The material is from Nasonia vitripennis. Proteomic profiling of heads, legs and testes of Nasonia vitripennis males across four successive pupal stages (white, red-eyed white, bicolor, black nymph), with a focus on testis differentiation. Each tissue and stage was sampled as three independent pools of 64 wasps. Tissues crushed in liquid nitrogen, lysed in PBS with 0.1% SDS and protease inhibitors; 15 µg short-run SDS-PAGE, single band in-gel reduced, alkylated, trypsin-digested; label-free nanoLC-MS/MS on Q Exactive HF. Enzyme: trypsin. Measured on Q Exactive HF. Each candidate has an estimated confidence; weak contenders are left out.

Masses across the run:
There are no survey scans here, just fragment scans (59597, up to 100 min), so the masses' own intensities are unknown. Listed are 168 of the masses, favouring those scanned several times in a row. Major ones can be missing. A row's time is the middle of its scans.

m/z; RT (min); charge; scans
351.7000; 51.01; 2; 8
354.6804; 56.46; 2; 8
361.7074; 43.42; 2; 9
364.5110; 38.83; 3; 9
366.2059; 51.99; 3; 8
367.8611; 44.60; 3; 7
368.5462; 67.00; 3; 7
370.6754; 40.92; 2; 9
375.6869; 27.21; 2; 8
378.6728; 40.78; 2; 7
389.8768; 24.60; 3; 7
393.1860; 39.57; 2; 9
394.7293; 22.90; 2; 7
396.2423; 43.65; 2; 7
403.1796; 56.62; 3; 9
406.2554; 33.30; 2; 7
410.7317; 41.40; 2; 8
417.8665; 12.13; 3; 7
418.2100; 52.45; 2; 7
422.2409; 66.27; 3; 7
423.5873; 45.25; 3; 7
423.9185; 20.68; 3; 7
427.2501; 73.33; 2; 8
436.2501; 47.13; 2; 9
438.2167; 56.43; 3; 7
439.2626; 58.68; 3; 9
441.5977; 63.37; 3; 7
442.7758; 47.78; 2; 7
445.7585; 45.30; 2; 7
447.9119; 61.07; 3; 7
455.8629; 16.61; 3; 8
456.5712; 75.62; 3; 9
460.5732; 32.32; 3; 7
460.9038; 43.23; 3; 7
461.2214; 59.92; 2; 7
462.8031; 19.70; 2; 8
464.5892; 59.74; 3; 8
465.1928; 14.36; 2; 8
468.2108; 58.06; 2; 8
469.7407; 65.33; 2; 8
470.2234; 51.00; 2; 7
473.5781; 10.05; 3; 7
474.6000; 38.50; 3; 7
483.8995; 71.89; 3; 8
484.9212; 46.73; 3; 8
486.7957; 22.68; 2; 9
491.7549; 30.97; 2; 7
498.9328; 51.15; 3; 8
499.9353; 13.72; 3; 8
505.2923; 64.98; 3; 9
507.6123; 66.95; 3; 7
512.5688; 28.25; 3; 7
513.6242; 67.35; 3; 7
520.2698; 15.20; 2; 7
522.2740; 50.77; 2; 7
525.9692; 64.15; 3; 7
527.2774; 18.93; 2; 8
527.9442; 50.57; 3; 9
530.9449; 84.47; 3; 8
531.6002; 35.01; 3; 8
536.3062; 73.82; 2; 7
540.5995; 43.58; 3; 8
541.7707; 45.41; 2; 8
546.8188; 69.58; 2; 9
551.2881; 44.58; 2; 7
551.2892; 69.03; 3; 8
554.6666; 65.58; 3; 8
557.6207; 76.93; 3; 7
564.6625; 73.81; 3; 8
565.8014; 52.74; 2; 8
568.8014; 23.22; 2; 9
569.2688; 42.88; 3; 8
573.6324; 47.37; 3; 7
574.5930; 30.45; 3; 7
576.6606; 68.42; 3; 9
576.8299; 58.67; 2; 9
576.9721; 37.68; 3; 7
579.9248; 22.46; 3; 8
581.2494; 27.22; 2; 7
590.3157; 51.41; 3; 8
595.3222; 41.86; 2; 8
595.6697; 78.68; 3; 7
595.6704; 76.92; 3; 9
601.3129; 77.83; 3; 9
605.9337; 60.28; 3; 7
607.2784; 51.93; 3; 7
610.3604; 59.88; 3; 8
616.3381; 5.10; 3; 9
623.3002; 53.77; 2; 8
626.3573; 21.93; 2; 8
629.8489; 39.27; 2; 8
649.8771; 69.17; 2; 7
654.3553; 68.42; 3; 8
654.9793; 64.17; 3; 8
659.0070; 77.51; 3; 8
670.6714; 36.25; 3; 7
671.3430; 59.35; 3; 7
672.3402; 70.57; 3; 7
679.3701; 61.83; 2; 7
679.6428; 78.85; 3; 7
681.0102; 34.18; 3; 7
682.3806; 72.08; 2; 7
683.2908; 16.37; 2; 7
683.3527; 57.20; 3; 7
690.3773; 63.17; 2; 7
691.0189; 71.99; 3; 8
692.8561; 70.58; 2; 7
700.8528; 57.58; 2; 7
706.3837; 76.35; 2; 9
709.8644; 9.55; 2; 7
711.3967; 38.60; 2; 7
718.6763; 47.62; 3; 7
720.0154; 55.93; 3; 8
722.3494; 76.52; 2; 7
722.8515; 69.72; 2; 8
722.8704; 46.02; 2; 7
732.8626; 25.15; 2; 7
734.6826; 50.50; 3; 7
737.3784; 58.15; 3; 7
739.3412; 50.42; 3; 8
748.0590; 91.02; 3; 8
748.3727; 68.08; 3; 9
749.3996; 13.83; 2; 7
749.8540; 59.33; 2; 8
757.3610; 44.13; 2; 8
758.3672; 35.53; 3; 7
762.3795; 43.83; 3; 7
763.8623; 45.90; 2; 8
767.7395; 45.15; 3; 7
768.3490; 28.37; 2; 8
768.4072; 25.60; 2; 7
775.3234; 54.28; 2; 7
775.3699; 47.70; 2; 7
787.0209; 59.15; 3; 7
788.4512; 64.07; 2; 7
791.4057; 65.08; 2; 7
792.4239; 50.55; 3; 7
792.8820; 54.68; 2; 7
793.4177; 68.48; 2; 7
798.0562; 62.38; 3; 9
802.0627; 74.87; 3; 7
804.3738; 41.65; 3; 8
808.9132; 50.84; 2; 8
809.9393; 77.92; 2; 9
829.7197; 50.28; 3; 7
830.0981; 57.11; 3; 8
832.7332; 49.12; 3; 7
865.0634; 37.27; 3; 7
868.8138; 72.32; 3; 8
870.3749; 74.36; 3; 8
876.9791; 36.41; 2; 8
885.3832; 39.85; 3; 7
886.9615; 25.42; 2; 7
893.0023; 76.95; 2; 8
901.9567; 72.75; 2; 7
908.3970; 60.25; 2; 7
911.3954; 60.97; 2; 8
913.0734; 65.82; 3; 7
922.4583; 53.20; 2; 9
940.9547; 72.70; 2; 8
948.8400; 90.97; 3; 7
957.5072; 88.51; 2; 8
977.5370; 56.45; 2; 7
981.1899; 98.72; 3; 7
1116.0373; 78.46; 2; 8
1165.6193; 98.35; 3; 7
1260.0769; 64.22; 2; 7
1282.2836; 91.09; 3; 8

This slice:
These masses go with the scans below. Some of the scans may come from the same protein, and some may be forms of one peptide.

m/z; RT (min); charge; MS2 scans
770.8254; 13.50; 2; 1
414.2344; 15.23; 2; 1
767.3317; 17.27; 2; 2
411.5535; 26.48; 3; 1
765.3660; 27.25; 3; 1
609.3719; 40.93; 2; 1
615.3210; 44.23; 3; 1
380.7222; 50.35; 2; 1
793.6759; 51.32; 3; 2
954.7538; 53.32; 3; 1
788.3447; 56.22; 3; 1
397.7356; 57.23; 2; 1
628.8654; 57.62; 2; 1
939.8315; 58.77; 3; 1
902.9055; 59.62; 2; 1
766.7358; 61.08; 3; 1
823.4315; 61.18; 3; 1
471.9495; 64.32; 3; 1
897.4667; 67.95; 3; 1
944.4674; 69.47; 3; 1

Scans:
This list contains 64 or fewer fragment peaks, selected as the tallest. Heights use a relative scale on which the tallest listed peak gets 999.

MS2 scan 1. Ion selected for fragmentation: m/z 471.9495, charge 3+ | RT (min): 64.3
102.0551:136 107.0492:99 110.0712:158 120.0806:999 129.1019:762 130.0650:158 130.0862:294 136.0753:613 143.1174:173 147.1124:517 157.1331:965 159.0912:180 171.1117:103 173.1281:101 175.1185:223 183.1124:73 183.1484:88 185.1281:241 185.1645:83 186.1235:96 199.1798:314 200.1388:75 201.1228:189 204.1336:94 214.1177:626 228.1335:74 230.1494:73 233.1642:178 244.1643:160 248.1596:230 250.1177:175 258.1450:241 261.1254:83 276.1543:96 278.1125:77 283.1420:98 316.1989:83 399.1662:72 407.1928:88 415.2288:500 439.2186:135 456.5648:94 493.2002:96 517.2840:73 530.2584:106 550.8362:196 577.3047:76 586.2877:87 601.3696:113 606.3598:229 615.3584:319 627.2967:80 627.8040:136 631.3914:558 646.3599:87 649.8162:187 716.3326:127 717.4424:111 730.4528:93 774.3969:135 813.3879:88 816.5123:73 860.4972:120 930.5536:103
Peptide call: ALEGINVKDLITK
Reliability: 99%
Also possible: n/a
From: Large ribosomal subunit protein P1 (100117550, A0A7M7G3F8)
Marked peaks:
102.0551 136 E immonium
107.0492 99 ?
110.0712 158 ?
120.0806 999 ?
129.1019 762 y1-H2O+
130.0650 158 ?
130.0862 294 y1-NH3+
136.0753 613 ?
143.1174 173 ?
147.1124 517 y1+
157.1331 965 a2+
159.0912 180 ?
171.1117 103 ?
173.1281 101 ?
175.1185 223 ?
183.1124 73 ?
183.1484 88 ?
185.1281 241 b2+
185.1645 83 ?
186.1235 96 ?
199.1798 314 ?
200.1388 75 ?
201.1228 189 ?
204.1336 94 ?
214.1177 626 ?
228.1335 74 ?
230.1494 73 y2-H2O+
233.1642 178 ?
244.1643 160 ?
248.1596 230 y2+
250.1177 175 ?
258.1450 241 ?
261.1254 83 ?
276.1543 96 ?
278.1125 77 ?
283.1420 98 ?
316.1989 83 ?
399.1662 72 ?
407.1928 88 ?
415.2288 500 ?
439.2186 135 ?
456.5648 94 ?
493.2002 96 ?
517.2840 73 ?
530.2584 106 ?
550.8362 196 y10++
577.3047 76 ?
586.2877 87 ?
601.3696 113 ?
606.3598 229 y11-H2O++
615.3584 319 y11++
627.2967 80 ?
627.8040 136 ?
631.3914 558 ?
646.3599 87 ?
649.8162 187 ?
716.3326 127 ?
717.4424 111 y6+
730.4528 93 ?
774.3969 135 ?
813.3879 88 ?
816.5123 73 y7+
860.4972 120 ?
930.5536 103 y8+

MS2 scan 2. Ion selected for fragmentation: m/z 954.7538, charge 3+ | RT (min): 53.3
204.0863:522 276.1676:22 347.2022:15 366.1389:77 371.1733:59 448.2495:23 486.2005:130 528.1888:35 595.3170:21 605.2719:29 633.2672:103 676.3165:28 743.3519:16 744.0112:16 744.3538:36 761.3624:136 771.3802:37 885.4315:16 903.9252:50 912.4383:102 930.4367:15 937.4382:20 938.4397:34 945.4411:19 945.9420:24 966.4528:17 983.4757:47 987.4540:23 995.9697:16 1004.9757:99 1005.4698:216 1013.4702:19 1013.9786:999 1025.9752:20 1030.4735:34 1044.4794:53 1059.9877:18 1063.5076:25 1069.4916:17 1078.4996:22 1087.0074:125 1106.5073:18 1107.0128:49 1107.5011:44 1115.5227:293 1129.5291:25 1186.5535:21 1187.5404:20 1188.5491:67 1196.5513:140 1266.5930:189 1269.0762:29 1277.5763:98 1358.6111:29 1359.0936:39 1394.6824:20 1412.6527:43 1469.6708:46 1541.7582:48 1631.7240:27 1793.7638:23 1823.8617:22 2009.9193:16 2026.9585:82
Peptide call: C(+57.02)PLDFKPADAN(+1038.38)FTATR
Reliability: 90%
Also possible: n/a
From: Chitin-binding type-2 domain-containing protein (100123586, A0A7M7G9E5)
Marked peaks:
204.0863 522 ox HexNAc
276.1676 22 y2+
347.2022 15 y3+
366.1389 77 ox HexHexNAc
371.1733 59 b3+
448.2495 23 y4+
486.2005 130 b4+
528.1888 35 ox Hex2HexNAc
595.3170 21 y5+
605.2719 29 a5+
633.2672 103 b5+
676.3165 28 Y1+++
743.3519 16 b6-H2O+
744.0112 16 Y2+++
744.3538 36 ?
761.3624 136 b6+
771.3802 37 ?
885.4315 16 ?
903.9252 50 ?
912.4383 102 ?
930.4367 15 ?
937.4382 20 ?
938.4397 34 ?
945.4411 19 ?
945.9420 24 ?
966.4528 17 y9+
983.4757 47 ?
987.4540 23 ?
995.9697 16 ?
1004.9757 99 ?
1005.4698 216 ?
1013.4702 19 ?
1013.9786 999 Y1++
1025.9752 20 ?
1030.4735 34 ?
1044.4794 53 b9+
1059.9877 18 ?
1063.5076 25 y10+
1069.4916 17 ?
1078.4996 22 ?
1087.0074 125 Y1+Fuc++
1106.5073 18 ?
1107.0128 49 ?
1107.5011 44 ?
1115.5227 293 b10+
1129.5291 25 ?
1186.5535 21 ?
1187.5404 20 ?
1188.5491 67 Y2+Fuc++
1196.5513 140 Y3++
1266.5930 189 ?
1269.0762 29 ?
1277.5763 98 Y4++
1358.6111 29 b12-H2O+
1359.0936 39 ?
1394.6824 20 ?
1412.6527 43 ?
1469.6708 46 ?
1541.7582 48 ?
1631.7240 27 ?
1793.7638 23 ?
1823.8617 22 Y0+
2009.9193 16 ?
2026.9585 82 Y1+

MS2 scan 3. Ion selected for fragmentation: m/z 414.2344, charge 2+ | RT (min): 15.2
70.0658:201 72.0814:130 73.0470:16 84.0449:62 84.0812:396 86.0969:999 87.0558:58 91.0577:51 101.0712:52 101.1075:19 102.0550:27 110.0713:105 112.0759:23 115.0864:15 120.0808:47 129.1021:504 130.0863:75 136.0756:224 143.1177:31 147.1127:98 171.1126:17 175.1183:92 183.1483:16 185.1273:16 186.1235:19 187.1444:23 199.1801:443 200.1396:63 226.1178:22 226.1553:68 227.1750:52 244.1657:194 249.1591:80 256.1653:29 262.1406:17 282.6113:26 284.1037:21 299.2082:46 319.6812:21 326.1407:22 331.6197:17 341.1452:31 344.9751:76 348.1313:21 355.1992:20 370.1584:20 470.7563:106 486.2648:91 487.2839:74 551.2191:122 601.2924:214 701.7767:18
Peptide call: LIDNQPK
Reliability: 95%
Also possible: n/a
From: Splicing factor 3B subunit 1 (A0A7M7LIU0)
Marked peaks:
70.0658 201 P immonium
72.0814 130 ?
73.0470 16 ?
84.0449 62 Q-NH3 immonium
84.0812 396 K-NH3 immonium
86.0969 999 L/I immonium
87.0558 58 N immonium
91.0577 51 ?
101.0712 52 Q immonium
101.1075 19 K immonium
102.0550 27 ?
110.0713 105 ?
112.0759 23 ?
115.0864 15 ?
120.0808 47 ?
129.1021 504 y1-H2O+
130.0863 75 y1-NH3+
136.0756 224 ?
143.1177 31 ?
147.1127 98 y1+
171.1126 17 ?
175.1183 92 ?
183.1483 16 ?
185.1273 16 ?
186.1235 19 ?
187.1444 23 ?
199.1801 443 a2+
200.1396 63 ?
226.1178 22 QP internal
226.1553 68 y2-H2O+
227.1750 52 b2+
244.1657 194 y2+
249.1591 80 ?
256.1653 29 ?
262.1406 17 ?
282.6113 26 ?
284.1037 21 ?
299.2082 46 ?
319.6812 21 ?
326.1407 22 ?
331.6197 17 ?
341.1452 31 ?
344.9751 76 ?
348.1313 21 ?
355.1992 20 y3-NH3+
370.1584 20 ?
470.7563 106 ?
486.2648 91 y4+
487.2839 74 ?
551.2191 122 ?
601.2924 214 y5+
701.7767 18 ?

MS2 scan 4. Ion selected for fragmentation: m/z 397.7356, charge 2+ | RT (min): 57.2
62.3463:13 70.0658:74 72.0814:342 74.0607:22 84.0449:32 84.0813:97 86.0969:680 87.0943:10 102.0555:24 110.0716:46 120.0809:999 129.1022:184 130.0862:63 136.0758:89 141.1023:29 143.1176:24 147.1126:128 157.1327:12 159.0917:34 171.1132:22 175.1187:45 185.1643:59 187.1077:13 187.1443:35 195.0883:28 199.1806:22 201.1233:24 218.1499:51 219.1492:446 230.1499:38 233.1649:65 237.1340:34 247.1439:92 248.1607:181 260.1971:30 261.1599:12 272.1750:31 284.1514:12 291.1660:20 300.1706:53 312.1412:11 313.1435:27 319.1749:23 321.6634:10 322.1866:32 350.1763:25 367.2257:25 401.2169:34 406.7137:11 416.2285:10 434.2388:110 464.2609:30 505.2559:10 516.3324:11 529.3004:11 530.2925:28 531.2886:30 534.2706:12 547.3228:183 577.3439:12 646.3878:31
Peptide call: unidentified

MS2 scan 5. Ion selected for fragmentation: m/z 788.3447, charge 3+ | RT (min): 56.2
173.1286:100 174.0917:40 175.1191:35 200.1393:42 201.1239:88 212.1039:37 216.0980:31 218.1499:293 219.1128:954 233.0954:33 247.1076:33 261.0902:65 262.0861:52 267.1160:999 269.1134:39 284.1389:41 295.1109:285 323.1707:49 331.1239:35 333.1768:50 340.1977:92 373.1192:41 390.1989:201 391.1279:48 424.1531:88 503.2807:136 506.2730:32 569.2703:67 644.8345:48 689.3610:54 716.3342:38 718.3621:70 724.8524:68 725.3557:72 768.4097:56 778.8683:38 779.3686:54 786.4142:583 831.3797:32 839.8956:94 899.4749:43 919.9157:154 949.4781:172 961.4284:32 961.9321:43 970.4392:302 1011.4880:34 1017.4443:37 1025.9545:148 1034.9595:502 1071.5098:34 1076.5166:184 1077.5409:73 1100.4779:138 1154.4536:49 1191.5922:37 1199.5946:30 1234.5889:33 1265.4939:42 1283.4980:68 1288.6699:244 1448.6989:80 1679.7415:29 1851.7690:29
Peptide call: YMETC(+57.02)TEC(+57.02)PNKYPWLGDAK
Reliability: 99%
Also possible: n/a
From: Chitin-binding type-2 domain-containing protein (100123586, A0A7M7G9E5)
Marked peaks:
173.1286 100 ?
174.0917 40 ?
175.1191 35 ?
200.1393 42 y2-H2O+
201.1239 88 y2-NH3+
212.1039 37 PN internal
216.0980 31 ?
218.1499 293 y2+
219.1128 954 ?
233.0954 33 ME-CO internal
247.1076 33 ?
261.0902 65 ME internal
262.0861 52 TC(+57.02) internal
267.1160 999 a2+
269.1134 39 ?
284.1389 41 PW internal
295.1109 285 b2+
323.1707 49 ?
331.1239 35 ?
333.1768 50 y3+
340.1977 92 PNK internal
373.1192 41 ETC(+57.02)-H2O internal
390.1989 201 y4+
391.1279 48 ETC(+57.02) internal
424.1531 88 b3+
503.2807 136 y5+
506.2730 32 ?
569.2703 67 PWLGD internal
644.8345 48 y11++
689.3610 54 y6+
716.3342 38 y12-NH3++
718.3621 70 ?
724.8524 68 y12++
725.3557 72 y12++ M+1
768.4097 56 y7-H2O+
778.8683 38 ?
779.3686 54 ?
786.4142 583 y7+
831.3797 32 y14-NH3++
839.8956 94 y14++
899.4749 43 ?
919.9157 154 y15++
949.4781 172 y8+
961.4284 32 y16-H2O++
961.9321 43 y16-NH3++
970.4392 302 y16++
1011.4880 34 ?
1017.4443 37 ?
1025.9545 148 y17-H2O++
1034.9595 502 y17++
1071.5098 34 ?
1076.5166 184 ?
1077.5409 73 ?
1100.4779 138 y18++
1154.4536 49 ?
1191.5922 37 ?
1199.5946 30 ?
1234.5889 33 ?
1265.4939 42 ?
1283.4980 68 ?
1288.6699 244 y11+
1448.6989 80 y12+
1679.7415 29 ?
1851.7690 29 ?

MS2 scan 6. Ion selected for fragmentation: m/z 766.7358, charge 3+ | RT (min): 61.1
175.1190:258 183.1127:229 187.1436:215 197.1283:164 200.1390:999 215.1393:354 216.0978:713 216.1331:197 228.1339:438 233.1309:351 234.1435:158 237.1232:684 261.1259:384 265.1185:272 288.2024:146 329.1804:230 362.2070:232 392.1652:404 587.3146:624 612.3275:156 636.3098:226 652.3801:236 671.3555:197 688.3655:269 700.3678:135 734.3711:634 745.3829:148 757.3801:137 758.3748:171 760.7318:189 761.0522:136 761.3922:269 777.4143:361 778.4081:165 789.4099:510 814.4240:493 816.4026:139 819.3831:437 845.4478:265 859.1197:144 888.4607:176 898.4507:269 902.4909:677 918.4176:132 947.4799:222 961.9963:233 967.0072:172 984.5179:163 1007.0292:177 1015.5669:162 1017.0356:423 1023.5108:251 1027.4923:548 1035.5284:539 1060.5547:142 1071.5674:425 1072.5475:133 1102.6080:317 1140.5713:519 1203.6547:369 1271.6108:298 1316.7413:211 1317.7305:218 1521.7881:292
Peptide call: TYTEIMKEQLLKGEESELR selected as M+1
Reliability: 85%
Also possible: another sequence or form (15%)
From: Splicing factor 3B subunit 1 (A0A7M7LIU0)
Marked peaks:
175.1190 258 y1+
183.1127 229 ?
187.1436 215 ?
197.1283 164 ?
200.1390 999 ?
215.1393 354 ?
216.0978 713 ?
216.1331 197 ?
228.1339 438 ?
233.1309 351 ?
234.1435 158 ?
237.1232 684 a2+
261.1259 384 ?
265.1185 272 b2+
288.2024 146 y2+
329.1804 230 ?
362.2070 232 ?
392.1652 404 ?
587.3146 624 ?
612.3275 156 ?
636.3098 226 ?
652.3801 236 ?
671.3555 197 ?
688.3655 269 ?
700.3678 135 ?
734.3711 634 ?
745.3829 148 ?
757.3801 137 ?
758.3748 171 ?
760.7318 189 ?
761.0522 136 ?
761.3922 269 ?
777.4143 361 ?
778.4081 165 ?
789.4099 510 ?
814.4240 493 ?
816.4026 139 ?
819.3831 437 y7+
845.4478 265 y14++
859.1197 144 ?
888.4607 176 ?
898.4507 269 ?
902.4909 677 ?
918.4176 132 ?
947.4799 222 y8+
961.9963 233 ?
967.0072 172 ?
984.5179 163 ?
1007.0292 177 ?
1015.5669 162 ?
1017.0356 423 y17++
1023.5108 251 ?
1027.4923 548 ?
1035.5284 539 ?
1060.5547 142 y9+
1071.5674 425 ?
1072.5475 133 ?
1102.6080 317 ?
1140.5713 519 ?
1203.6547 369 ?
1271.6108 298 ?
1316.7413 211 ?
1317.7305 218 ?
1521.7881 292 ?

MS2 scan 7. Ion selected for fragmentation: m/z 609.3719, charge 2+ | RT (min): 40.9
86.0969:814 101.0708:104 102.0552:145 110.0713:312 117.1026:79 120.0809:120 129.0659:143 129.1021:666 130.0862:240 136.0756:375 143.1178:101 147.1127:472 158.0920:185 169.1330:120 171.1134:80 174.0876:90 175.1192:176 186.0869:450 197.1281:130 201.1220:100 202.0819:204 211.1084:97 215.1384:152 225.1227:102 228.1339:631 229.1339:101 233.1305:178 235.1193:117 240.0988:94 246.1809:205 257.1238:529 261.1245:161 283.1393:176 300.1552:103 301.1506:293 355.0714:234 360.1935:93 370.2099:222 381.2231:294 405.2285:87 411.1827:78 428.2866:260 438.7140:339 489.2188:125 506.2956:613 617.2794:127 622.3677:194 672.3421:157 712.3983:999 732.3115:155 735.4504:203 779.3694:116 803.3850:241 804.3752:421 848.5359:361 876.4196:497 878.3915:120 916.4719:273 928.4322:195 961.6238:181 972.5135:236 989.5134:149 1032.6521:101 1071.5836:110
Peptide call: NAAIIIGHPALK
Reliability: 99%
Also possible: n/a
From: Helicase SKI2W (A0A7M7T7Q7)
Marked peaks:
86.0969 814 L/I immonium
101.0708 104 ?
102.0552 145 ?
110.0713 312 H immonium
117.1026 79 ?
120.0809 120 ?
129.0659 143 ?
129.1021 666 y1-H2O+
130.0862 240 y1-NH3+
136.0756 375 ?
143.1178 101 ?
147.1127 472 y1+
158.0920 185 a2+
169.1330 120 ?
171.1134 80 ?
174.0876 90 ?
175.1192 176 ?
186.0869 450 b2+
197.1281 130 ?
201.1220 100 ?
202.0819 204 ?
211.1084 97 ?
215.1384 152 ?
225.1227 102 ?
228.1339 631 ?
229.1339 101 ?
233.1305 178 ?
235.1193 117 ?
240.0988 94 b3-NH3+
246.1809 205 ?
257.1238 529 b3+
261.1245 161 ?
283.1393 176 ?
300.1552 103 ?
301.1506 293 ?
355.0714 234 ?
360.1935 93 ?
370.2099 222 b4+
381.2231 294 ?
405.2285 87 ?
411.1827 78 ?
428.2866 260 y4+
438.7140 339 ?
489.2188 125 ?
506.2956 613 ?
617.2794 127 ?
622.3677 194 y6+
672.3421 157 ?
712.3983 999 ?
732.3115 155 ?
735.4504 203 y7+
779.3694 116 ?
803.3850 241 ?
804.3752 421 ?
848.5359 361 y8+
876.4196 497 ?
878.3915 120 ?
916.4719 273 ?
928.4322 195 ?
961.6238 181 y9+
972.5135 236 ?
989.5134 149 ?
1032.6521 101 y10+
1071.5836 110 ?
Another precursor seems to contribute: NSVIMSGFPHK [z=2] - b2+ 202.0819, b3+ 301.1506, y3+ 381.2231, y6+ 672.3421, y7+ 803.3850, y8+ 916.4719

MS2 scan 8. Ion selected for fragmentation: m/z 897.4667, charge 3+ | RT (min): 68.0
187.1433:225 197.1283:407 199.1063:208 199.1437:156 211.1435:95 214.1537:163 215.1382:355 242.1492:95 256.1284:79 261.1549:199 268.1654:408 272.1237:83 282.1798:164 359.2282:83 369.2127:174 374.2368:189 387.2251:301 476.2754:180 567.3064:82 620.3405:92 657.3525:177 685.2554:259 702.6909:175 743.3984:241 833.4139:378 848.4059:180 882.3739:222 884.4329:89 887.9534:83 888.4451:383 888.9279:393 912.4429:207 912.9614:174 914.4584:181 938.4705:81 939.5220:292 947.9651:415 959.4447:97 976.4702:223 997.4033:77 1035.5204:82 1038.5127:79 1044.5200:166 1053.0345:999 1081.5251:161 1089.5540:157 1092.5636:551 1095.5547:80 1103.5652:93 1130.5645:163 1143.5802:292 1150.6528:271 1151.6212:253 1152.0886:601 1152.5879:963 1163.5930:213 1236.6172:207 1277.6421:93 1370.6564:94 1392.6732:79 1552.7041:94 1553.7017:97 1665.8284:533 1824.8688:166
Peptide call: LTATPTPIAGTPQGFFIQQEDKNSK selected as M+1
Reliability: 99%
Also possible: n/a
From: Splicing factor 3B subunit 1 (A0A7M7LIU0)
Marked peaks:
187.1433 225 a2+
197.1283 407 b2-H2O+
199.1063 208 TP internal
199.1437 156 ?
211.1435 95 PI internal
214.1537 163 IQ-CO internal
215.1382 355 b2+
242.1492 95 IQ internal
256.1284 79 GTP internal
261.1549 199 ?
268.1654 408 b3-H2O+
272.1237 83 ?
282.1798 164 PIA internal
359.2282 83 a4+
369.2127 174 b4-H2O+
374.2368 189 ?
387.2251 301 b4+
476.2754 180 y4+
567.3064 82 b6-H2O+
620.3405 92 ?
657.3525 177 ?
685.2554 259 ?
702.6909 175 ?
743.3984 241 ?
833.4139 378 y14++
848.4059 180 y7+
882.3739 222 ?
884.4329 89 ?
887.9534 83 ?
888.4451 383 ?
888.9279 393 ?
912.4429 207 y16++
912.9614 174 ?
914.4584 181 ?
938.4705 81 ?
939.5220 292 ?
947.9651 415 y17++
959.4447 97 y8-NH3+
976.4702 223 y8+
997.4033 77 ?
1035.5204 82 ?
1038.5127 79 ?
1044.5200 166 y19-NH3++
1053.0345 999 y19++
1081.5251 161 ?
1089.5540 157 y9+
1092.5636 551 ?
1095.5547 80 ?
1103.5652 93 y20++
1130.5645 163 ?
1143.5802 292 y21-NH3++
1150.6528 271 ?
1151.6212 253 ?
1152.0886 601 y21++
1152.5879 963 y21++ M+1
1163.5930 213 ?
1236.6172 207 y10+
1277.6421 93 ?
1370.6564 94 ?
1392.6732 79 ?
1552.7041 94 ?
1553.7017 97 ?
1665.8284 533 y14+
1824.8688 166 ?

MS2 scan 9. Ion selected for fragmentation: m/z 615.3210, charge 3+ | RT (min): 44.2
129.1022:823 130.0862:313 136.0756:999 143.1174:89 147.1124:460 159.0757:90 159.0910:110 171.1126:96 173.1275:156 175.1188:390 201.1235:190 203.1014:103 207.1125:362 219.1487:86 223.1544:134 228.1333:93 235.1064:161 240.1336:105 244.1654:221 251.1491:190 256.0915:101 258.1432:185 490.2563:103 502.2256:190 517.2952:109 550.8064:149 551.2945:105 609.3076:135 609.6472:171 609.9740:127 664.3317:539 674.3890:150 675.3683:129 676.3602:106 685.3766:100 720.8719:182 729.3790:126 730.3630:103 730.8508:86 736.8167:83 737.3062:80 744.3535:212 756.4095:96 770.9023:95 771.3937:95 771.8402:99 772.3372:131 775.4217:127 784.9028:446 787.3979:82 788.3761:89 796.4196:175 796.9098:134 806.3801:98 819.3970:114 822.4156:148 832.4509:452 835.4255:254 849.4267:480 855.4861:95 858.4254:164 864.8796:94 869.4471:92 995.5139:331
Peptide call: TREDIEAQIRDIQEK
Reliability: 99%
Also possible: n/a
From: Splicing factor 3B subunit 1 (A0A7M7LIU0)
Marked peaks:
129.1022 823 y1-H2O+
130.0862 313 y1-NH3+
136.0756 999 ?
143.1174 89 ?
147.1124 460 y1+
159.0757 90 ?
159.0910 110 ?
171.1126 96 ?
173.1275 156 ?
175.1188 390 ?
201.1235 190 ?
203.1014 103 ?
207.1125 362 ?
219.1487 86 ?
223.1544 134 ?
228.1333 93 ?
235.1064 161 ?
240.1336 105 ?
244.1654 221 ?
251.1491 190 ?
256.0915 101 ?
258.1432 185 y2-H2O+
490.2563 103 ?
502.2256 190 b4+
517.2952 109 y4+
550.8064 149 y9++
551.2945 105 ?
609.3076 135 precursor-H2O+++
609.6472 171 precursor-NH3+++
609.9740 127 ?
664.3317 539 b11++
674.3890 150 ?
675.3683 129 ?
676.3602 106 ?
685.3766 100 ?
720.8719 182 b12++
729.3790 126 y12++
730.3630 103 ?
730.8508 86 ?
736.8167 83 ?
737.3062 80 ?
744.3535 212 b6+
756.4095 96 ?
770.9023 95 ?
771.3937 95 y6-NH3+
771.8402 99 ?
772.3372 131 ?
775.4217 127 ?
784.9028 446 b13++
787.3979 82 ?
788.3761 89 ?
796.4196 175 ?
796.9098 134 ?
806.3801 98 ?
819.3970 114 ?
822.4156 148 ?
832.4509 452 ?
835.4255 254 ?
849.4267 480 b14++
855.4861 95 ?
858.4254 164 ?
864.8796 94 ?
869.4471 92 ?
995.5139 331 ?

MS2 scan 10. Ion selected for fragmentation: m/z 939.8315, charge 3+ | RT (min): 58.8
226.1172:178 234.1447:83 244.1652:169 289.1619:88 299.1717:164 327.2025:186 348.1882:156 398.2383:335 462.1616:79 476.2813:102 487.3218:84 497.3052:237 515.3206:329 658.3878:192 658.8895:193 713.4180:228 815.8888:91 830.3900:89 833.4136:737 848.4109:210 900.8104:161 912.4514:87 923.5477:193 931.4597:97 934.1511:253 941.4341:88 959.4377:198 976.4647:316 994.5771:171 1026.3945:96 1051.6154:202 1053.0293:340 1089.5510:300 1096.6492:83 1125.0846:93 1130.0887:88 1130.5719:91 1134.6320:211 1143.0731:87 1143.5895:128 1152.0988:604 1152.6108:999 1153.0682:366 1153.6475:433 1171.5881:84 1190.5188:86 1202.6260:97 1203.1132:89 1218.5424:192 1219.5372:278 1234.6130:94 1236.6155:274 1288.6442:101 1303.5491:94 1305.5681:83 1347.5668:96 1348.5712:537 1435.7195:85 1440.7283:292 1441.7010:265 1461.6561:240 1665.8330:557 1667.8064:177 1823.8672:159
Peptide call: KLTATPTPIAGTPQGFFIQQEDKNSK
Reliability: 99%
Also possible: n/a
From: Splicing factor 3B subunit 1 (A0A7M7LIU0)
Marked peaks:
226.1172 178 PQ internal
234.1447 83 y2+
244.1652 169 ?
289.1619 88 ?
299.1717 164 ?
327.2025 186 ?
348.1882 156 y3+
398.2383 335 ?
462.1616 79 ?
476.2813 102 y4+
487.3218 84 a5+
497.3052 237 b5-H2O+
515.3206 329 b5+
658.3878 192 ?
658.8895 193 ?
713.4180 228 b7+
815.8888 91 ?
830.3900 89 y7-H2O+
833.4136 737 y14++
848.4109 210 y7+
900.8104 161 ?
912.4514 87 y16++
923.5477 193 b9+
931.4597 97 ?
934.1511 253 precursor-NH3+++
941.4341 88 ?
959.4377 198 y8-NH3+
976.4647 316 y8+
994.5771 171 b10+
1026.3945 96 ?
1051.6154 202 b11+
1053.0293 340 y19++
1089.5510 300 y9+
1096.6492 83 ?
1125.0846 93 ?
1130.0887 88 ?
1130.5719 91 ?
1134.6320 211 b12-H2O+
1143.0731 87 y21-H2O++
1143.5895 128 y21-NH3++
1152.0988 604 y21++
1152.6108 999 ?
1153.0682 366 ?
1153.6475 433 ?
1171.5881 84 b22++
1190.5188 86 ?
1202.6260 97 y22++
1203.1132 89 ?
1218.5424 192 ?
1219.5372 278 ?
1234.6130 94 ?
1236.6155 274 y10+
1288.6442 101 y24++
1303.5491 94 ?
1305.5681 83 ?
1347.5668 96 ?
1348.5712 537 ?
1435.7195 85 ?
1440.7283 292 y12+
1441.7010 265 ?
1461.6561 240 ?
1665.8330 557 y14+
1667.8064 177 ?
1823.8672 159 y16+

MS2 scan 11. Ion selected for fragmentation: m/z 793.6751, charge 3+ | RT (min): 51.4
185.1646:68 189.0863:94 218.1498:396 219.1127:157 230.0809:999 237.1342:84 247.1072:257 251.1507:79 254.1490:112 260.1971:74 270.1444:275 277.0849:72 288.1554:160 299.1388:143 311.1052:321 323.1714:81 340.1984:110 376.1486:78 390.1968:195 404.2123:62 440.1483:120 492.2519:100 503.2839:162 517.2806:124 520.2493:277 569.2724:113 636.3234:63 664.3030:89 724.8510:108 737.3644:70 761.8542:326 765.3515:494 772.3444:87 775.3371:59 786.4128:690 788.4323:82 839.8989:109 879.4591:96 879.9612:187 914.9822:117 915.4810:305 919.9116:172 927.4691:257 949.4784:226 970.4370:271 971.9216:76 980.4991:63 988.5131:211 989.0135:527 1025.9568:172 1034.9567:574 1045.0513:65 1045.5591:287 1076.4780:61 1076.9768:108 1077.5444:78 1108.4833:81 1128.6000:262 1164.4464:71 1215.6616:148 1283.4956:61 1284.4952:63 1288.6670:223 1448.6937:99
Compared with scan 5, this peptide measures about 15.99 Da heavier. Recurring here: that scan's y8+, y11+, y12+, y12++, y14++, y15++, y16++ and y17++. Shifted by that mass, divided by the ion's charge: scan 5's b2+ to 311.1052, b3+ to 440.1483, y18++ to 1108.4833.
Peptide call: YM(+15.99)ETC(+57.02)TEC(+57.02)PNKYPWLGDAK
Reliability: 99%
Also possible: n/a
From: Chitin-binding type-2 domain-containing protein (100123586, A0A7M7G9E5)
Marked peaks:
185.1646 68 ?
189.0863 94 ?
218.1498 396 y2+
219.1127 157 ?
230.0809 999 ?
237.1342 84 ?
247.1072 257 b2-CH4SO+
251.1507 79 ?
254.1490 112 ?
260.1971 74 ?
270.1444 275 ?
277.0849 72 ?
288.1554 160 ?
299.1388 143 ?
311.1052 321 b2+
323.1714 81 ?
340.1984 110 PNK internal
376.1486 78 b3-CH4SO+
390.1968 195 y4+
404.2123 62 ?
440.1483 120 b3+
492.2519 100 ?
503.2839 162 y5+
517.2806 124 ?
520.2493 277 ?
569.2724 113 PWLGD internal
636.3234 63 y11-NH3++
664.3030 89 ?
724.8510 108 y12++
737.3644 70 ?
761.8542 326 ?
765.3515 494 ?
772.3444 87 precursor-CH4SO+++
775.3371 59 ?
786.4128 690 y7+
788.4323 82 ?
839.8989 109 y14++
879.4591 96 ?
879.9612 187 ?
914.9822 117 ?
915.4810 305 ?
919.9116 172 y15++
927.4691 257 ?
949.4784 226 y8+
970.4370 271 y16++
971.9216 76 ?
980.4991 63 ?
988.5131 211 ?
989.0135 527 ?
1025.9568 172 y17-H2O++
1034.9567 574 y17++
1045.0513 65 ?
1045.5591 287 ?
1076.4780 61 y18-CH4SO++
1076.9768 108 y18-CH4SO++ M+1
1077.5444 78 ?
1108.4833 81 y18++
1128.6000 262 ?
1164.4464 71 ?
1215.6616 148 ?
1283.4956 61 ?
1284.4952 63 ?
1288.6670 223 y11+
1448.6937 99 y12+

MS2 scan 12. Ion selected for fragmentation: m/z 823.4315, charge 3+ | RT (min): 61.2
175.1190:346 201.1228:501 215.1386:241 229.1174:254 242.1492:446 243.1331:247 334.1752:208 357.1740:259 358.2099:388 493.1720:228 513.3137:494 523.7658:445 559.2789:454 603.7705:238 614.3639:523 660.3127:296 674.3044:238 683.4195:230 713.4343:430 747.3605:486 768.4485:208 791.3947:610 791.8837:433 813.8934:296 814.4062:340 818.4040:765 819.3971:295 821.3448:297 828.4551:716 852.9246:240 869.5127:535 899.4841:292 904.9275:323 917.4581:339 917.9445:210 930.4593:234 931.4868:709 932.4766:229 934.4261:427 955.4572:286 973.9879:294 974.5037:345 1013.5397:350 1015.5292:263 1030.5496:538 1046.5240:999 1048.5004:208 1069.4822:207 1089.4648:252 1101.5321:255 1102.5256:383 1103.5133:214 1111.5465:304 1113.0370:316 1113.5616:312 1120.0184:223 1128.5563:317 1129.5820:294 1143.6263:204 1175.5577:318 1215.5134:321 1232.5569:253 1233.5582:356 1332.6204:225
Peptide call: KPTIGTVATPTSWDNADVTPAAVR
Reliability: 90%
Also possible: n/a
From: Splicing factor 3B subunit 1 (A0A7M7LIU0)
Marked peaks:
175.1190 346 y1+
201.1228 501 ?
215.1386 241 ?
229.1174 254 ?
242.1492 446 AAV internal
243.1331 247 ?
334.1752 208 ?
357.1740 259 ?
358.2099 388 ?
493.1720 228 ?
513.3137 494 y5+
523.7658 445 ?
559.2789 454 ?
603.7705 238 ?
614.3639 523 y6+
660.3127 296 ?
674.3044 238 ?
683.4195 230 ?
713.4343 430 y7+
747.3605 486 ?
768.4485 208 b8+
791.3947 610 y15-H2O++
791.8837 433 y15-NH3++
813.8934 296 ?
814.4062 340 ?
818.4040 765 ?
819.3971 295 ?
821.3448 297 ?
828.4551 716 y8+
852.9246 240 ?
869.5127 535 b9+
899.4841 292 y9+
904.9275 323 ?
917.4581 339 ?
917.9445 210 ?
930.4593 234 ?
931.4868 709 ?
932.4766 229 ?
934.4261 427 ?
955.4572 286 ?
973.9879 294 ?
974.5037 345 ?
1013.5397 350 y10+
1015.5292 263 ?
1030.5496 538 ?
1046.5240 999 ?
1048.5004 208 ?
1069.4822 207 ?
1089.4648 252 ?
1101.5321 255 ?
1102.5256 383 ?
1103.5133 214 ?
1111.5465 304 y11-NH3+
1113.0370 316 ?
1113.5616 312 y22-NH3++
1120.0184 223 ?
1128.5563 317 y11+
1129.5820 294 ?
1143.6263 204 ?
1175.5577 318 ?
1215.5134 321 ?
1232.5569 253 ?
1233.5582 356 ?
1332.6204 225 ?
Another precursor seems to contribute: STVAM(+15.99)KNDPYTLVVIADTQGQAK [z=3] - y7+ 747.3605, y8+ 818.4040, y9+ 931.4868, y10+ 1030.5496

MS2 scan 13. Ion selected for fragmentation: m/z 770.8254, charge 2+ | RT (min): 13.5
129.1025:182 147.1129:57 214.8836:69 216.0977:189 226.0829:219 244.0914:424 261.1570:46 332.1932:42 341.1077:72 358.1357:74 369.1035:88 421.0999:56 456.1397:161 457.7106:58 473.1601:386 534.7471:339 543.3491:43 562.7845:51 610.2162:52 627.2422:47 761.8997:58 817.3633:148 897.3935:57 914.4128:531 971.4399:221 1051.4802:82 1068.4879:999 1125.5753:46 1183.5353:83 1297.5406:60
Peptide call: NENDPGPPC(+57.02)NNANK
Reliability: 99%
Also possible: n/a
From: Chitin-binding type-2 domain-containing protein (100123586, A0A7M7G9E5)
Marked peaks:
129.1025 182 y1-H2O+
147.1129 57 y1+
214.8836 69 ?
216.0977 189 a2+
226.0829 219 b2-H2O+
244.0914 424 b2+
261.1570 46 y2+
332.1932 42 y3+
341.1077 72 b3-NH3+
358.1357 74 b3+
369.1035 88 ?
421.0999 56 ?
456.1397 161 b4-NH3+
457.7106 58 y8++
473.1601 386 b4+
534.7471 339 y10++
543.3491 43 ?
562.7845 51 ?
610.2162 52 b6-NH3+
627.2422 47 b6+
761.8997 58 ?
817.3633 148 y7+
897.3935 57 y8-NH3+
914.4128 531 y8+
971.4399 221 y9+
1051.4802 82 ?
1068.4879 999 y10+
1125.5753 46 ?
1183.5353 83 ?
1297.5406 60 y12+

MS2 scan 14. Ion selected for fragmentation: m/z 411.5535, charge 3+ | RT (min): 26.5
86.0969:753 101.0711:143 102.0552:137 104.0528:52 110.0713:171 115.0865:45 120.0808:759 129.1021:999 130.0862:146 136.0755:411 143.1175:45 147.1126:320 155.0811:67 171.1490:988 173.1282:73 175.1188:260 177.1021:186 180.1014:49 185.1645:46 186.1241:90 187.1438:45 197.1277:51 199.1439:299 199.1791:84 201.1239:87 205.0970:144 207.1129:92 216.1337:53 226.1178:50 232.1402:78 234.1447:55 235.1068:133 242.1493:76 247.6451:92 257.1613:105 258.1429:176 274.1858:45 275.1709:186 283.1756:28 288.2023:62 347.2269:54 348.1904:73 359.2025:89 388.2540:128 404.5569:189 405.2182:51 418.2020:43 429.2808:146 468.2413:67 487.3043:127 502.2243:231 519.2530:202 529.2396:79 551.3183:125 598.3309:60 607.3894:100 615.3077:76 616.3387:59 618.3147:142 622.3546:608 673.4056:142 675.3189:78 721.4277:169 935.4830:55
Peptide call: TREDIEAQIR selected as M+2
Reliability: 85%
Also possible: another sequence or form (15%)
From: Splicing factor 3B subunit 1 (A0A7M7LIU0)
Marked peaks:
86.0969 753 L/I immonium
101.0711 143 Q immonium
102.0552 137 E immonium
104.0528 52 ?
110.0713 171 ?
115.0865 45 ?
120.0808 759 ?
129.1021 999 ?
130.0862 146 ?
136.0755 411 ?
143.1175 45 ?
147.1126 320 ?
155.0811 67 ?
171.1490 988 ?
173.1282 73 ?
175.1188 260 y1+
177.1021 186 ?
180.1014 49 ?
185.1645 46 ?
186.1241 90 ?
187.1438 45 ?
197.1277 51 ?
199.1439 299 ?
199.1791 84 ?
201.1239 87 ?
205.0970 144 ?
207.1129 92 ?
216.1337 53 ?
226.1178 50 ?
232.1402 78 ?
234.1447 55 ?
235.1068 133 ?
242.1493 76 ?
247.6451 92 ?
257.1613 105 ?
258.1429 176 ?
274.1858 45 ?
275.1709 186 ?
283.1756 28 ?
288.2023 62 y2+
347.2269 54 ?
348.1904 73 ?
359.2025 89 a3+
388.2540 128 ?
404.5569 189 ?
405.2182 51 ?
418.2020 43 ?
429.2808 146 ?
468.2413 67 ?
487.3043 127 ?
502.2243 231 b4+
519.2530 202 ?
529.2396 79 ?
551.3183 125 ?
598.3309 60 y5-H2O+
607.3894 100 ?
615.3077 76 b5+
616.3387 59 y5+
618.3147 142 ?
622.3546 608 ?
673.4056 142 ?
675.3189 78 ?
721.4277 169 ?
935.4830 55 ?

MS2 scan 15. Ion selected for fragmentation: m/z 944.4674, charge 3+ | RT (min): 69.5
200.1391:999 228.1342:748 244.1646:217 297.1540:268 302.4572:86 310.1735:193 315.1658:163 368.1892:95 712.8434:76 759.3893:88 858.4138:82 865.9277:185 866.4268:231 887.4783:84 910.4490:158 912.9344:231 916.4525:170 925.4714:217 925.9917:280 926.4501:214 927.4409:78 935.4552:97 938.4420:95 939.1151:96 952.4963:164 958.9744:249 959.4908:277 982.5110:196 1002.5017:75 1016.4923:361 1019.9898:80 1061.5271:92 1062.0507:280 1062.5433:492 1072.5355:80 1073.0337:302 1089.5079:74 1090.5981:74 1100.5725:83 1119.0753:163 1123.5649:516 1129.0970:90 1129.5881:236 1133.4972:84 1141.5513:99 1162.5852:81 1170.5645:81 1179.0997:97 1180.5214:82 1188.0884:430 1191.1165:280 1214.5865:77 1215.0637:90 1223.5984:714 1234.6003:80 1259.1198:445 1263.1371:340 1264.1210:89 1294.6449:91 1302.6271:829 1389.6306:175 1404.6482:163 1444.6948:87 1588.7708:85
Peptide call: NLSAAETLDSVAAAKEEEDKLEDQVR
Reliability: 99%
Also possible: n/a
From: Helicase SKI2W (A0A7M7T7Q7)
Marked peaks:
200.1391 999 a2+
228.1342 748 b2+
244.1646 217 ?
297.1540 268 b3-H2O+
302.4572 86 ?
310.1735 193 ?
315.1658 163 b3+
368.1892 95 b4-H2O+
712.8434 76 ?
759.3893 88 y6+
858.4138 82 ?
865.9277 185 y15++
866.4268 231 y15++ M+1
887.4783 84 y7+
910.4490 158 ?
912.9344 231 ?
916.4525 170 ?
925.4714 217 ?
925.9917 280 ?
926.4501 214 ?
927.4409 78 ?
935.4552 97 ?
938.4420 95 ?
939.1151 96 ?
952.4963 164 ?
958.9744 249 y17++
959.4908 277 ?
982.5110 196 ?
1002.5017 75 y8+
1016.4923 361 y18++
1019.9898 80 ?
1061.5271 92 ?
1062.0507 280 ?
1062.5433 492 ?
1072.5355 80 ?
1073.0337 302 y19++
1089.5079 74 ?
1090.5981 74 ?
1100.5725 83 ?
1119.0753 163 ?
1123.5649 516 y20++
1129.0970 90 ?
1129.5881 236 ?
1133.4972 84 ?
1141.5513 99 ?
1162.5852 81 ?
1170.5645 81 ?
1179.0997 97 ?
1180.5214 82 ?
1188.0884 430 y21++
1191.1165 280 ?
1214.5865 77 y22-H2O++
1215.0637 90 y22-NH3++
1223.5984 714 y22++
1234.6003 80 ?
1259.1198 445 y23++
1263.1371 340 ?
1264.1210 89 ?
1294.6449 91 ?
1302.6271 829 y24++
1389.6306 175 y11+
1404.6482 163 ?
1444.6948 87 ?
1588.7708 85 y13+

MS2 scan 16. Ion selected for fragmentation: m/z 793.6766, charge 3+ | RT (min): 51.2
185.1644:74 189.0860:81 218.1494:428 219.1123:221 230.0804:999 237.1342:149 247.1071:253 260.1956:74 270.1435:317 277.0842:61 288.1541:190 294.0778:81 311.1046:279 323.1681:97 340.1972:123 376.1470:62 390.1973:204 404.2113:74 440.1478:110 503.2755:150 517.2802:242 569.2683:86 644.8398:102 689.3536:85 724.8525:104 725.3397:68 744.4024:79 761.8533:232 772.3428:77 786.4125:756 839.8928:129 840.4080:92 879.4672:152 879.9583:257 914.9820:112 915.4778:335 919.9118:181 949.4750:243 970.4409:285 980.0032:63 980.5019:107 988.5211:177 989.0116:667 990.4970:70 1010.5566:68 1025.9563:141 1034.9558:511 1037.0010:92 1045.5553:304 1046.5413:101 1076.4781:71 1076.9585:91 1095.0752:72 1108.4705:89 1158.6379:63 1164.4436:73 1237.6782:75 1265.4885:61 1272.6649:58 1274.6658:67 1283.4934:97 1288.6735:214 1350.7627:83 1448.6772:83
Same precursor as scan 11 and at about the same time. Shared peaks include scan 11's y11+, y12+, y12++, y14++, y15++, y16++, y17++ and y18++.
Peptide call: YM(+15.99)ETC(+57.02)TEC(+57.02)PNKYPWLGDAK
Reliability: 99%
Also possible: n/a
From: Chitin-binding type-2 domain-containing protein (100123586, A0A7M7G9E5)
Marked peaks:
185.1644 74 ?
189.0860 81 ?
218.1494 428 y2+
219.1123 221 ?
230.0804 999 ?
237.1342 149 ?
247.1071 253 b2-CH4SO+
260.1956 74 ?
270.1435 317 ?
277.0842 61 ?
288.1541 190 ?
294.0778 81 ?
311.1046 279 b2+
323.1681 97 ?
340.1972 123 PNK internal
376.1470 62 b3-CH4SO+
390.1973 204 y4+
404.2113 74 ?
440.1478 110 b3+
503.2755 150 y5+
517.2802 242 ?
569.2683 86 PWLGD internal
644.8398 102 y11++
689.3536 85 y6+
724.8525 104 y12++
725.3397 68 ?
744.4024 79 ?
761.8533 232 ?
772.3428 77 precursor-CH4SO+++
786.4125 756 y7+
839.8928 129 y14++
840.4080 92 ?
879.4672 152 ?
879.9583 257 ?
914.9820 112 ?
915.4778 335 ?
919.9118 181 y15++
949.4750 243 y8+
970.4409 285 y16++
980.0032 63 ?
980.5019 107 ?
988.5211 177 ?
989.0116 667 ?
990.4970 70 ?
1010.5566 68 ?
1025.9563 141 y17-H2O++
1034.9558 511 y17++
1037.0010 92 ?
1045.5553 304 ?
1046.5413 101 ?
1076.4781 71 y18-CH4SO++
1076.9585 91 ?
1095.0752 72 ?
1108.4705 89 y18++
1158.6379 63 ?
1164.4436 73 ?
1237.6782 75 ?
1265.4885 61 ?
1272.6649 58 ?
1274.6658 67 ?
1283.4934 97 ?
1288.6735 214 y11+
1350.7627 83 ?
1448.6772 83 y12+

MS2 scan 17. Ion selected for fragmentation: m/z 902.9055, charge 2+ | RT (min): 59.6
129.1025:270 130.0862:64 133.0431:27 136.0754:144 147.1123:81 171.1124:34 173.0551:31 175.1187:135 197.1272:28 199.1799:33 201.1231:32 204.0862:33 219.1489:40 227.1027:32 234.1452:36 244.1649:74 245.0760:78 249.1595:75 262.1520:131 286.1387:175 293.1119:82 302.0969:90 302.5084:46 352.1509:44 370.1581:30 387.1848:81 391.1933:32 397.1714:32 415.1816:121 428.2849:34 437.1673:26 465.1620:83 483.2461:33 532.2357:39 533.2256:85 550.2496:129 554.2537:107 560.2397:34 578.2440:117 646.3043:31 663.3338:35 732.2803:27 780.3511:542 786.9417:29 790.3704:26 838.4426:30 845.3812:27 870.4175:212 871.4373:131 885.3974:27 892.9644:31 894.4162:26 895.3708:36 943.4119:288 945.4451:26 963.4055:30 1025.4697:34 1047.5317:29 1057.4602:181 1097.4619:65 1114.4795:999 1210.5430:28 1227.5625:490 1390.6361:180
Peptide call: LGDEYLGNYPEYESR
Reliability: 99%
Also possible: n/a
From: Helicase SKI2W (A0A7M7T7Q7)
Marked peaks:
129.1025 270 ?
130.0862 64 ?
133.0431 27 ?
136.0754 144 Y immonium
147.1123 81 ?
171.1124 34 b2+
173.0551 31 GD internal
175.1187 135 y1+
197.1272 28 ?
199.1799 33 ?
201.1231 32 ?
204.0862 33 ?
219.1489 40 ?
227.1027 32 PE internal
234.1452 36 ?
244.1649 74 ?
245.0760 78 DE internal
249.1595 75 ?
262.1520 131 y2+
286.1387 175 b3+
293.1119 82 EY internal
302.0969 90 GDE internal
302.5084 46 ?
352.1509 44 ?
370.1581 30 ?
387.1848 81 a4+
391.1933 32 y3+
397.1714 32 b4-H2O+
415.1816 121 b4+
428.2849 34 ?
437.1673 26 ?
465.1620 83 GDEY internal
483.2461 33 ?
532.2357 39 ?
533.2256 85 ?
550.2496 129 a5+
554.2537 107 y4+
560.2397 34 b5-H2O+
578.2440 117 b5+
646.3043 31 ?
663.3338 35 ?
732.2803 27 ?
780.3511 542 y6+
786.9417 29 ?
790.3704 26 ?
838.4426 30 ?
845.3812 27 ?
870.4175 212 ?
871.4373 131 ?
885.3974 27 ?
892.9644 31 ?
894.4162 26 ?
895.3708 36 ?
943.4119 288 y7+
945.4451 26 ?
963.4055 30 ?
1025.4697 34 ?
1047.5317 29 ?
1057.4602 181 y8+
1097.4619 65 y9-NH3+
1114.4795 999 y9+
1210.5430 28 y10-NH3+
1227.5625 490 y10+
1390.6361 180 y11+

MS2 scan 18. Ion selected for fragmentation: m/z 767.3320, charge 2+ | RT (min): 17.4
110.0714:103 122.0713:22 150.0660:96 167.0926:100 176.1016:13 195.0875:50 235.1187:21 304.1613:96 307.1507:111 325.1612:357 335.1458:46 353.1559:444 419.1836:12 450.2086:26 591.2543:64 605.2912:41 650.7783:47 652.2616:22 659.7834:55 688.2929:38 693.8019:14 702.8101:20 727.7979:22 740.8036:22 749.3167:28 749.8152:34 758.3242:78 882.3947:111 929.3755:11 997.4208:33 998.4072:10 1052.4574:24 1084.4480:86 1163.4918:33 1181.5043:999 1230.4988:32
Peptide call: GTGHPSDNYSVDRE
Reliability: 99%
Also possible: n/a
From: Chitin-binding type-2 domain-containing protein (100123586, A0A7M7G9E5)
Marked peaks:
110.0714 103 H immonium
122.0713 22 ?
150.0660 96 ?
167.0926 100 GH-CO internal
176.1016 13 ?
195.0875 50 GH internal
235.1187 21 HP internal
304.1613 96 y2+
307.1507 111 ?
325.1612 357 a4+
335.1458 46 b4-H2O+
353.1559 444 b4+
419.1836 12 y3+
450.2086 26 b5+
591.2543 64 y10++
605.2912 41 y5+
650.7783 47 y11-H2O++
652.2616 22 b7+
659.7834 55 y11++
688.2929 38 y12++
693.8019 14 b13++
702.8101 20 ?
727.7979 22 ?
740.8036 22 ?
749.3167 28 ?
749.8152 34 ?
758.3242 78 precursor-H2O++
882.3947 111 y7+
929.3755 11 b9+
997.4208 33 y8+
998.4072 10 b10-H2O+
1052.4574 24 ?
1084.4480 86 y9+
1163.4918 33 y10-H2O+
1181.5043 999 y10+
1230.4988 32 b12+

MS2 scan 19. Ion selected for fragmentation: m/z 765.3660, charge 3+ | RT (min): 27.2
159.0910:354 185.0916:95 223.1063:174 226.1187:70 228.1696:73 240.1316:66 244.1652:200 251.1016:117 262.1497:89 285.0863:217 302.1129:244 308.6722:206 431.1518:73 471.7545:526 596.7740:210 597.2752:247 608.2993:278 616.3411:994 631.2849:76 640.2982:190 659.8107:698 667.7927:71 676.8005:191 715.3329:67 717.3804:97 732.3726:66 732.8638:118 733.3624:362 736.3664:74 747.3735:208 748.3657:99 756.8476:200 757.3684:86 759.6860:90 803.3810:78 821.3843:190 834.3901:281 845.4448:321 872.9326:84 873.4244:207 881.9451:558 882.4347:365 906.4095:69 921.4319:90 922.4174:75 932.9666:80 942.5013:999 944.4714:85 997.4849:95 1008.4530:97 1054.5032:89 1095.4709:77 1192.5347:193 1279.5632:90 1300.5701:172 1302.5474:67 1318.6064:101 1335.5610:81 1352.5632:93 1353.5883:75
Peptide call: WDETPGHGKGGETPGATPGVSTR
Reliability: 90%
Also possible: n/a
From: Splicing factor 3B subunit 1 (A0A7M7LIU0)
Marked peaks:
159.0910 354 W immonium
185.0916 95 ?
223.1063 174 ?
226.1187 70 PGA internal
228.1696 73 ?
240.1316 66 ?
244.1652 200 ?
251.1016 117 ?
262.1497 89 ?
285.0863 217 ?
302.1129 244 b2+
308.6722 206 y6++
431.1518 73 b3+
471.7545 526 y10++
596.7740 210 ?
597.2752 247 ?
608.2993 278 ?
616.3411 994 y6+
631.2849 76 ?
640.2982 190 ?
659.8107 698 ?
667.7927 71 b13-H2O++
676.8005 191 b13++
715.3329 67 ?
717.3804 97 y7+
732.3726 66 ?
732.8638 118 ?
733.3624 362 ?
736.3664 74 y16++
747.3735 208 ?
748.3657 99 ?
756.8476 200 ?
757.3684 86 ?
759.6860 90 precursor-NH3+++
803.3810 78 ?
821.3843 190 ?
834.3901 281 ?
845.4448 321 y9+
872.9326 84 y19-H2O++
873.4244 207 y19-NH3++
881.9451 558 y19++
882.4347 365 ?
906.4095 69 ?
921.4319 90 ?
922.4174 75 ?
932.9666 80 ?
942.5013 999 y10+
944.4714 85 ?
997.4849 95 ?
1008.4530 97 b9+
1054.5032 89 y22++
1095.4709 77 ?
1192.5347 193 ?
1279.5632 90 ?
1300.5701 172 ?
1302.5474 67 ?
1318.6064 101 ?
1335.5610 81 b13-NH3+
1352.5632 93 b13+
1353.5883 75 ?

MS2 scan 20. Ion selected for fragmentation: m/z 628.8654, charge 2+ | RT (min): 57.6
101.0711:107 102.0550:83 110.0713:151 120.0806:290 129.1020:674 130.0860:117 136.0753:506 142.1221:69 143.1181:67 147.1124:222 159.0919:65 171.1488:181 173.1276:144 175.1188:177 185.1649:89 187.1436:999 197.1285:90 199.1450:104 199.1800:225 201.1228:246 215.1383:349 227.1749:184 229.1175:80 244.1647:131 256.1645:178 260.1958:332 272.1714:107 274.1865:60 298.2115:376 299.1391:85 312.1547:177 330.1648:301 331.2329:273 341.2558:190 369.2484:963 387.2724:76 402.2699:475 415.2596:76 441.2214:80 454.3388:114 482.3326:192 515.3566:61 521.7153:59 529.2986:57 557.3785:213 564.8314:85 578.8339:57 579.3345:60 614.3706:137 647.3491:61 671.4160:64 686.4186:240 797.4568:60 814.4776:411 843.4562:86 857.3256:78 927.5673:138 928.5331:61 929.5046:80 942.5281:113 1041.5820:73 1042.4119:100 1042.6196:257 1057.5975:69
Peptide call: LTDIQEGIIVR
Reliability: 99%
Also possible: n/a
From: Helicase SKI2W (A0A7M7T7Q7)
Marked peaks:
101.0711 107 Q immonium
102.0550 83 E immonium
110.0713 151 ?
120.0806 290 ?
129.1020 674 ?
130.0860 117 ?
136.0753 506 ?
142.1221 69 ?
143.1181 67 ?
147.1124 222 ?
159.0919 65 ?
171.1488 181 ?
173.1276 144 ?
175.1188 177 y1+
185.1649 89 ?
187.1436 999 a2+
197.1285 90 b2-H2O+
199.1450 104 ?
199.1800 225 ?
201.1228 246 ?
215.1383 349 b2+
227.1749 184 ?
229.1175 80 ?
244.1647 131 ?
256.1645 178 ?
260.1958 332 ?
272.1714 107 ?
274.1865 60 y2+
298.2115 376 ?
299.1391 85 ?
312.1547 177 b3-H2O+
330.1648 301 b3+
331.2329 273 ?
341.2558 190 ?
369.2484 963 ?
387.2724 76 y3+
402.2699 475 ?
415.2596 76 ?
441.2214 80 ?
454.3388 114 ?
482.3326 192 ?
515.3566 61 ?
521.7153 59 ?
529.2986 57 ?
557.3785 213 y5+
564.8314 85 ?
578.8339 57 ?
579.3345 60 ?
614.3706 137 ?
647.3491 61 ?
671.4160 64 ?
686.4186 240 y6+
797.4568 60 y7-NH3+
814.4776 411 y7+
843.4562 86 ?
857.3256 78 ?
927.5673 138 y8+
928.5331 61 ?
929.5046 80 ?
942.5281 113 ?
1041.5820 73 ?
1042.4119 100 ?
1042.6196 257 ?
1057.5975 69 ?

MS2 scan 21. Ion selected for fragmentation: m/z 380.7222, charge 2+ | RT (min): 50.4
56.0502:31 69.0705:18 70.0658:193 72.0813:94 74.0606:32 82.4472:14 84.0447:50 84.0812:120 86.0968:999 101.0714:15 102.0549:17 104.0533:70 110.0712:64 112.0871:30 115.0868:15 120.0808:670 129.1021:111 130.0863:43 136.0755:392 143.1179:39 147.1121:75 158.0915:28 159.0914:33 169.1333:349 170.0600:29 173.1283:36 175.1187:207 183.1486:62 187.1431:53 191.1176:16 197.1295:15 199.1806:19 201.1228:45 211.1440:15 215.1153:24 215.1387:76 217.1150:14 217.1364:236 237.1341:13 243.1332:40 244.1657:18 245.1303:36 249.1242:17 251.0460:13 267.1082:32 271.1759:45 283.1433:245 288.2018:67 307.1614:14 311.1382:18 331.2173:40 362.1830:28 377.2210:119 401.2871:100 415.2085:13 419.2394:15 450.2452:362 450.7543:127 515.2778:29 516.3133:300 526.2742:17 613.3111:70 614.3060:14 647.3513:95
Peptide call: none found

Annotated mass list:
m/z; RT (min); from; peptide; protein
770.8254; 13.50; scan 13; NENDPGPPC(+57.02)NNANK; Chitin-binding type-2 domain-containing protein (A0A7M7G9E5)
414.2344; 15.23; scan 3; LIDNQPK; Splicing factor 3B subunit 1 (A0A7M7LIU0)
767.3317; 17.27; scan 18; GTGHPSDNYSVDRE; Chitin-binding type-2 domain-containing protein (A0A7M7G9E5)
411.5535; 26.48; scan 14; TREDIEAQIR selected as M+2; Splicing factor 3B subunit 1 (A0A7M7LIU0)
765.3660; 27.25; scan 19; WDETPGHGKGGETPGATPGVSTR; Splicing factor 3B subunit 1 (A0A7M7LIU0)
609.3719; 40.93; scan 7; NAAIIIGHPALK; Helicase SKI2W (A0A7M7T7Q7)
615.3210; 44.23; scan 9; TREDIEAQIRDIQEK; Splicing factor 3B subunit 1 (A0A7M7LIU0)
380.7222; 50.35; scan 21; no label; -
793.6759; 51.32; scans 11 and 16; YM(+15.99)ETC(+57.02)TEC(+57.02)PNKYPWLGDAK; Chitin-binding type-2 domain-containing protein (A0A7M7G9E5)
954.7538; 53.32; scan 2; C(+57.02)PLDFKPADAN(+1038.38)FTATR; Chitin-binding type-2 domain-containing protein (A0A7M7G9E5)
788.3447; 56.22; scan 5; YMETC(+57.02)TEC(+57.02)PNKYPWLGDAK; Chitin-binding type-2 domain-containing protein (A0A7M7G9E5)
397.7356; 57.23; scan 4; no label; -
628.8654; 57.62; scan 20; LTDIQEGIIVR; Helicase SKI2W (A0A7M7T7Q7)
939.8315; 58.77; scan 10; KLTATPTPIAGTPQGFFIQQEDKNSK; Splicing factor 3B subunit 1 (A0A7M7LIU0)
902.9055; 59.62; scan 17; LGDEYLGNYPEYESR; Helicase SKI2W (A0A7M7T7Q7)
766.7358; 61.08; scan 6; TYTEIMKEQLLKGEESELR selected as M+1; Splicing factor 3B subunit 1 (A0A7M7LIU0)
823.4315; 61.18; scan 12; KPTIGTVATPTSWDNADVTPAAVR; Splicing factor 3B subunit 1 (A0A7M7LIU0)
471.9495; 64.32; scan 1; ALEGINVKDLITK; Large ribosomal subunit protein P1 (A0A7M7G3F8)
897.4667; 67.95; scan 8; LTATPTPIAGTPQGFFIQQEDKNSK selected as M+1; Splicing factor 3B subunit 1 (A0A7M7LIU0)
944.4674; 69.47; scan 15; NLSAAETLDSVAAAKEEEDKLEDQVR; Helicase SKI2W (A0A7M7T7Q7)

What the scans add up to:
- Scans 2, 5, 11, 13, 16 and 18: 4 peptides of Chitin-binding type-2 domain-containing protein (100123586, A0A7M7G9E5). These scans cover residues 427-489 of its 489 residues.
- Scans 3, 6, 8, 9, 10, 12, 14 and 19: 8 peptides of Splicing factor 3B subunit 1 (A0A7M7LIU0). These scans cover residues 7-21, 150-168, 207-253 and 439-471 of its 1314 residues.
- Scans 7, 15, 17 and 20: 4 peptides of Helicase SKI2W (A0A7M7T7Q7). These scans cover residues 545-570, 1077-1091, 1218-1228 and 1242-1253 of its 1277 residues.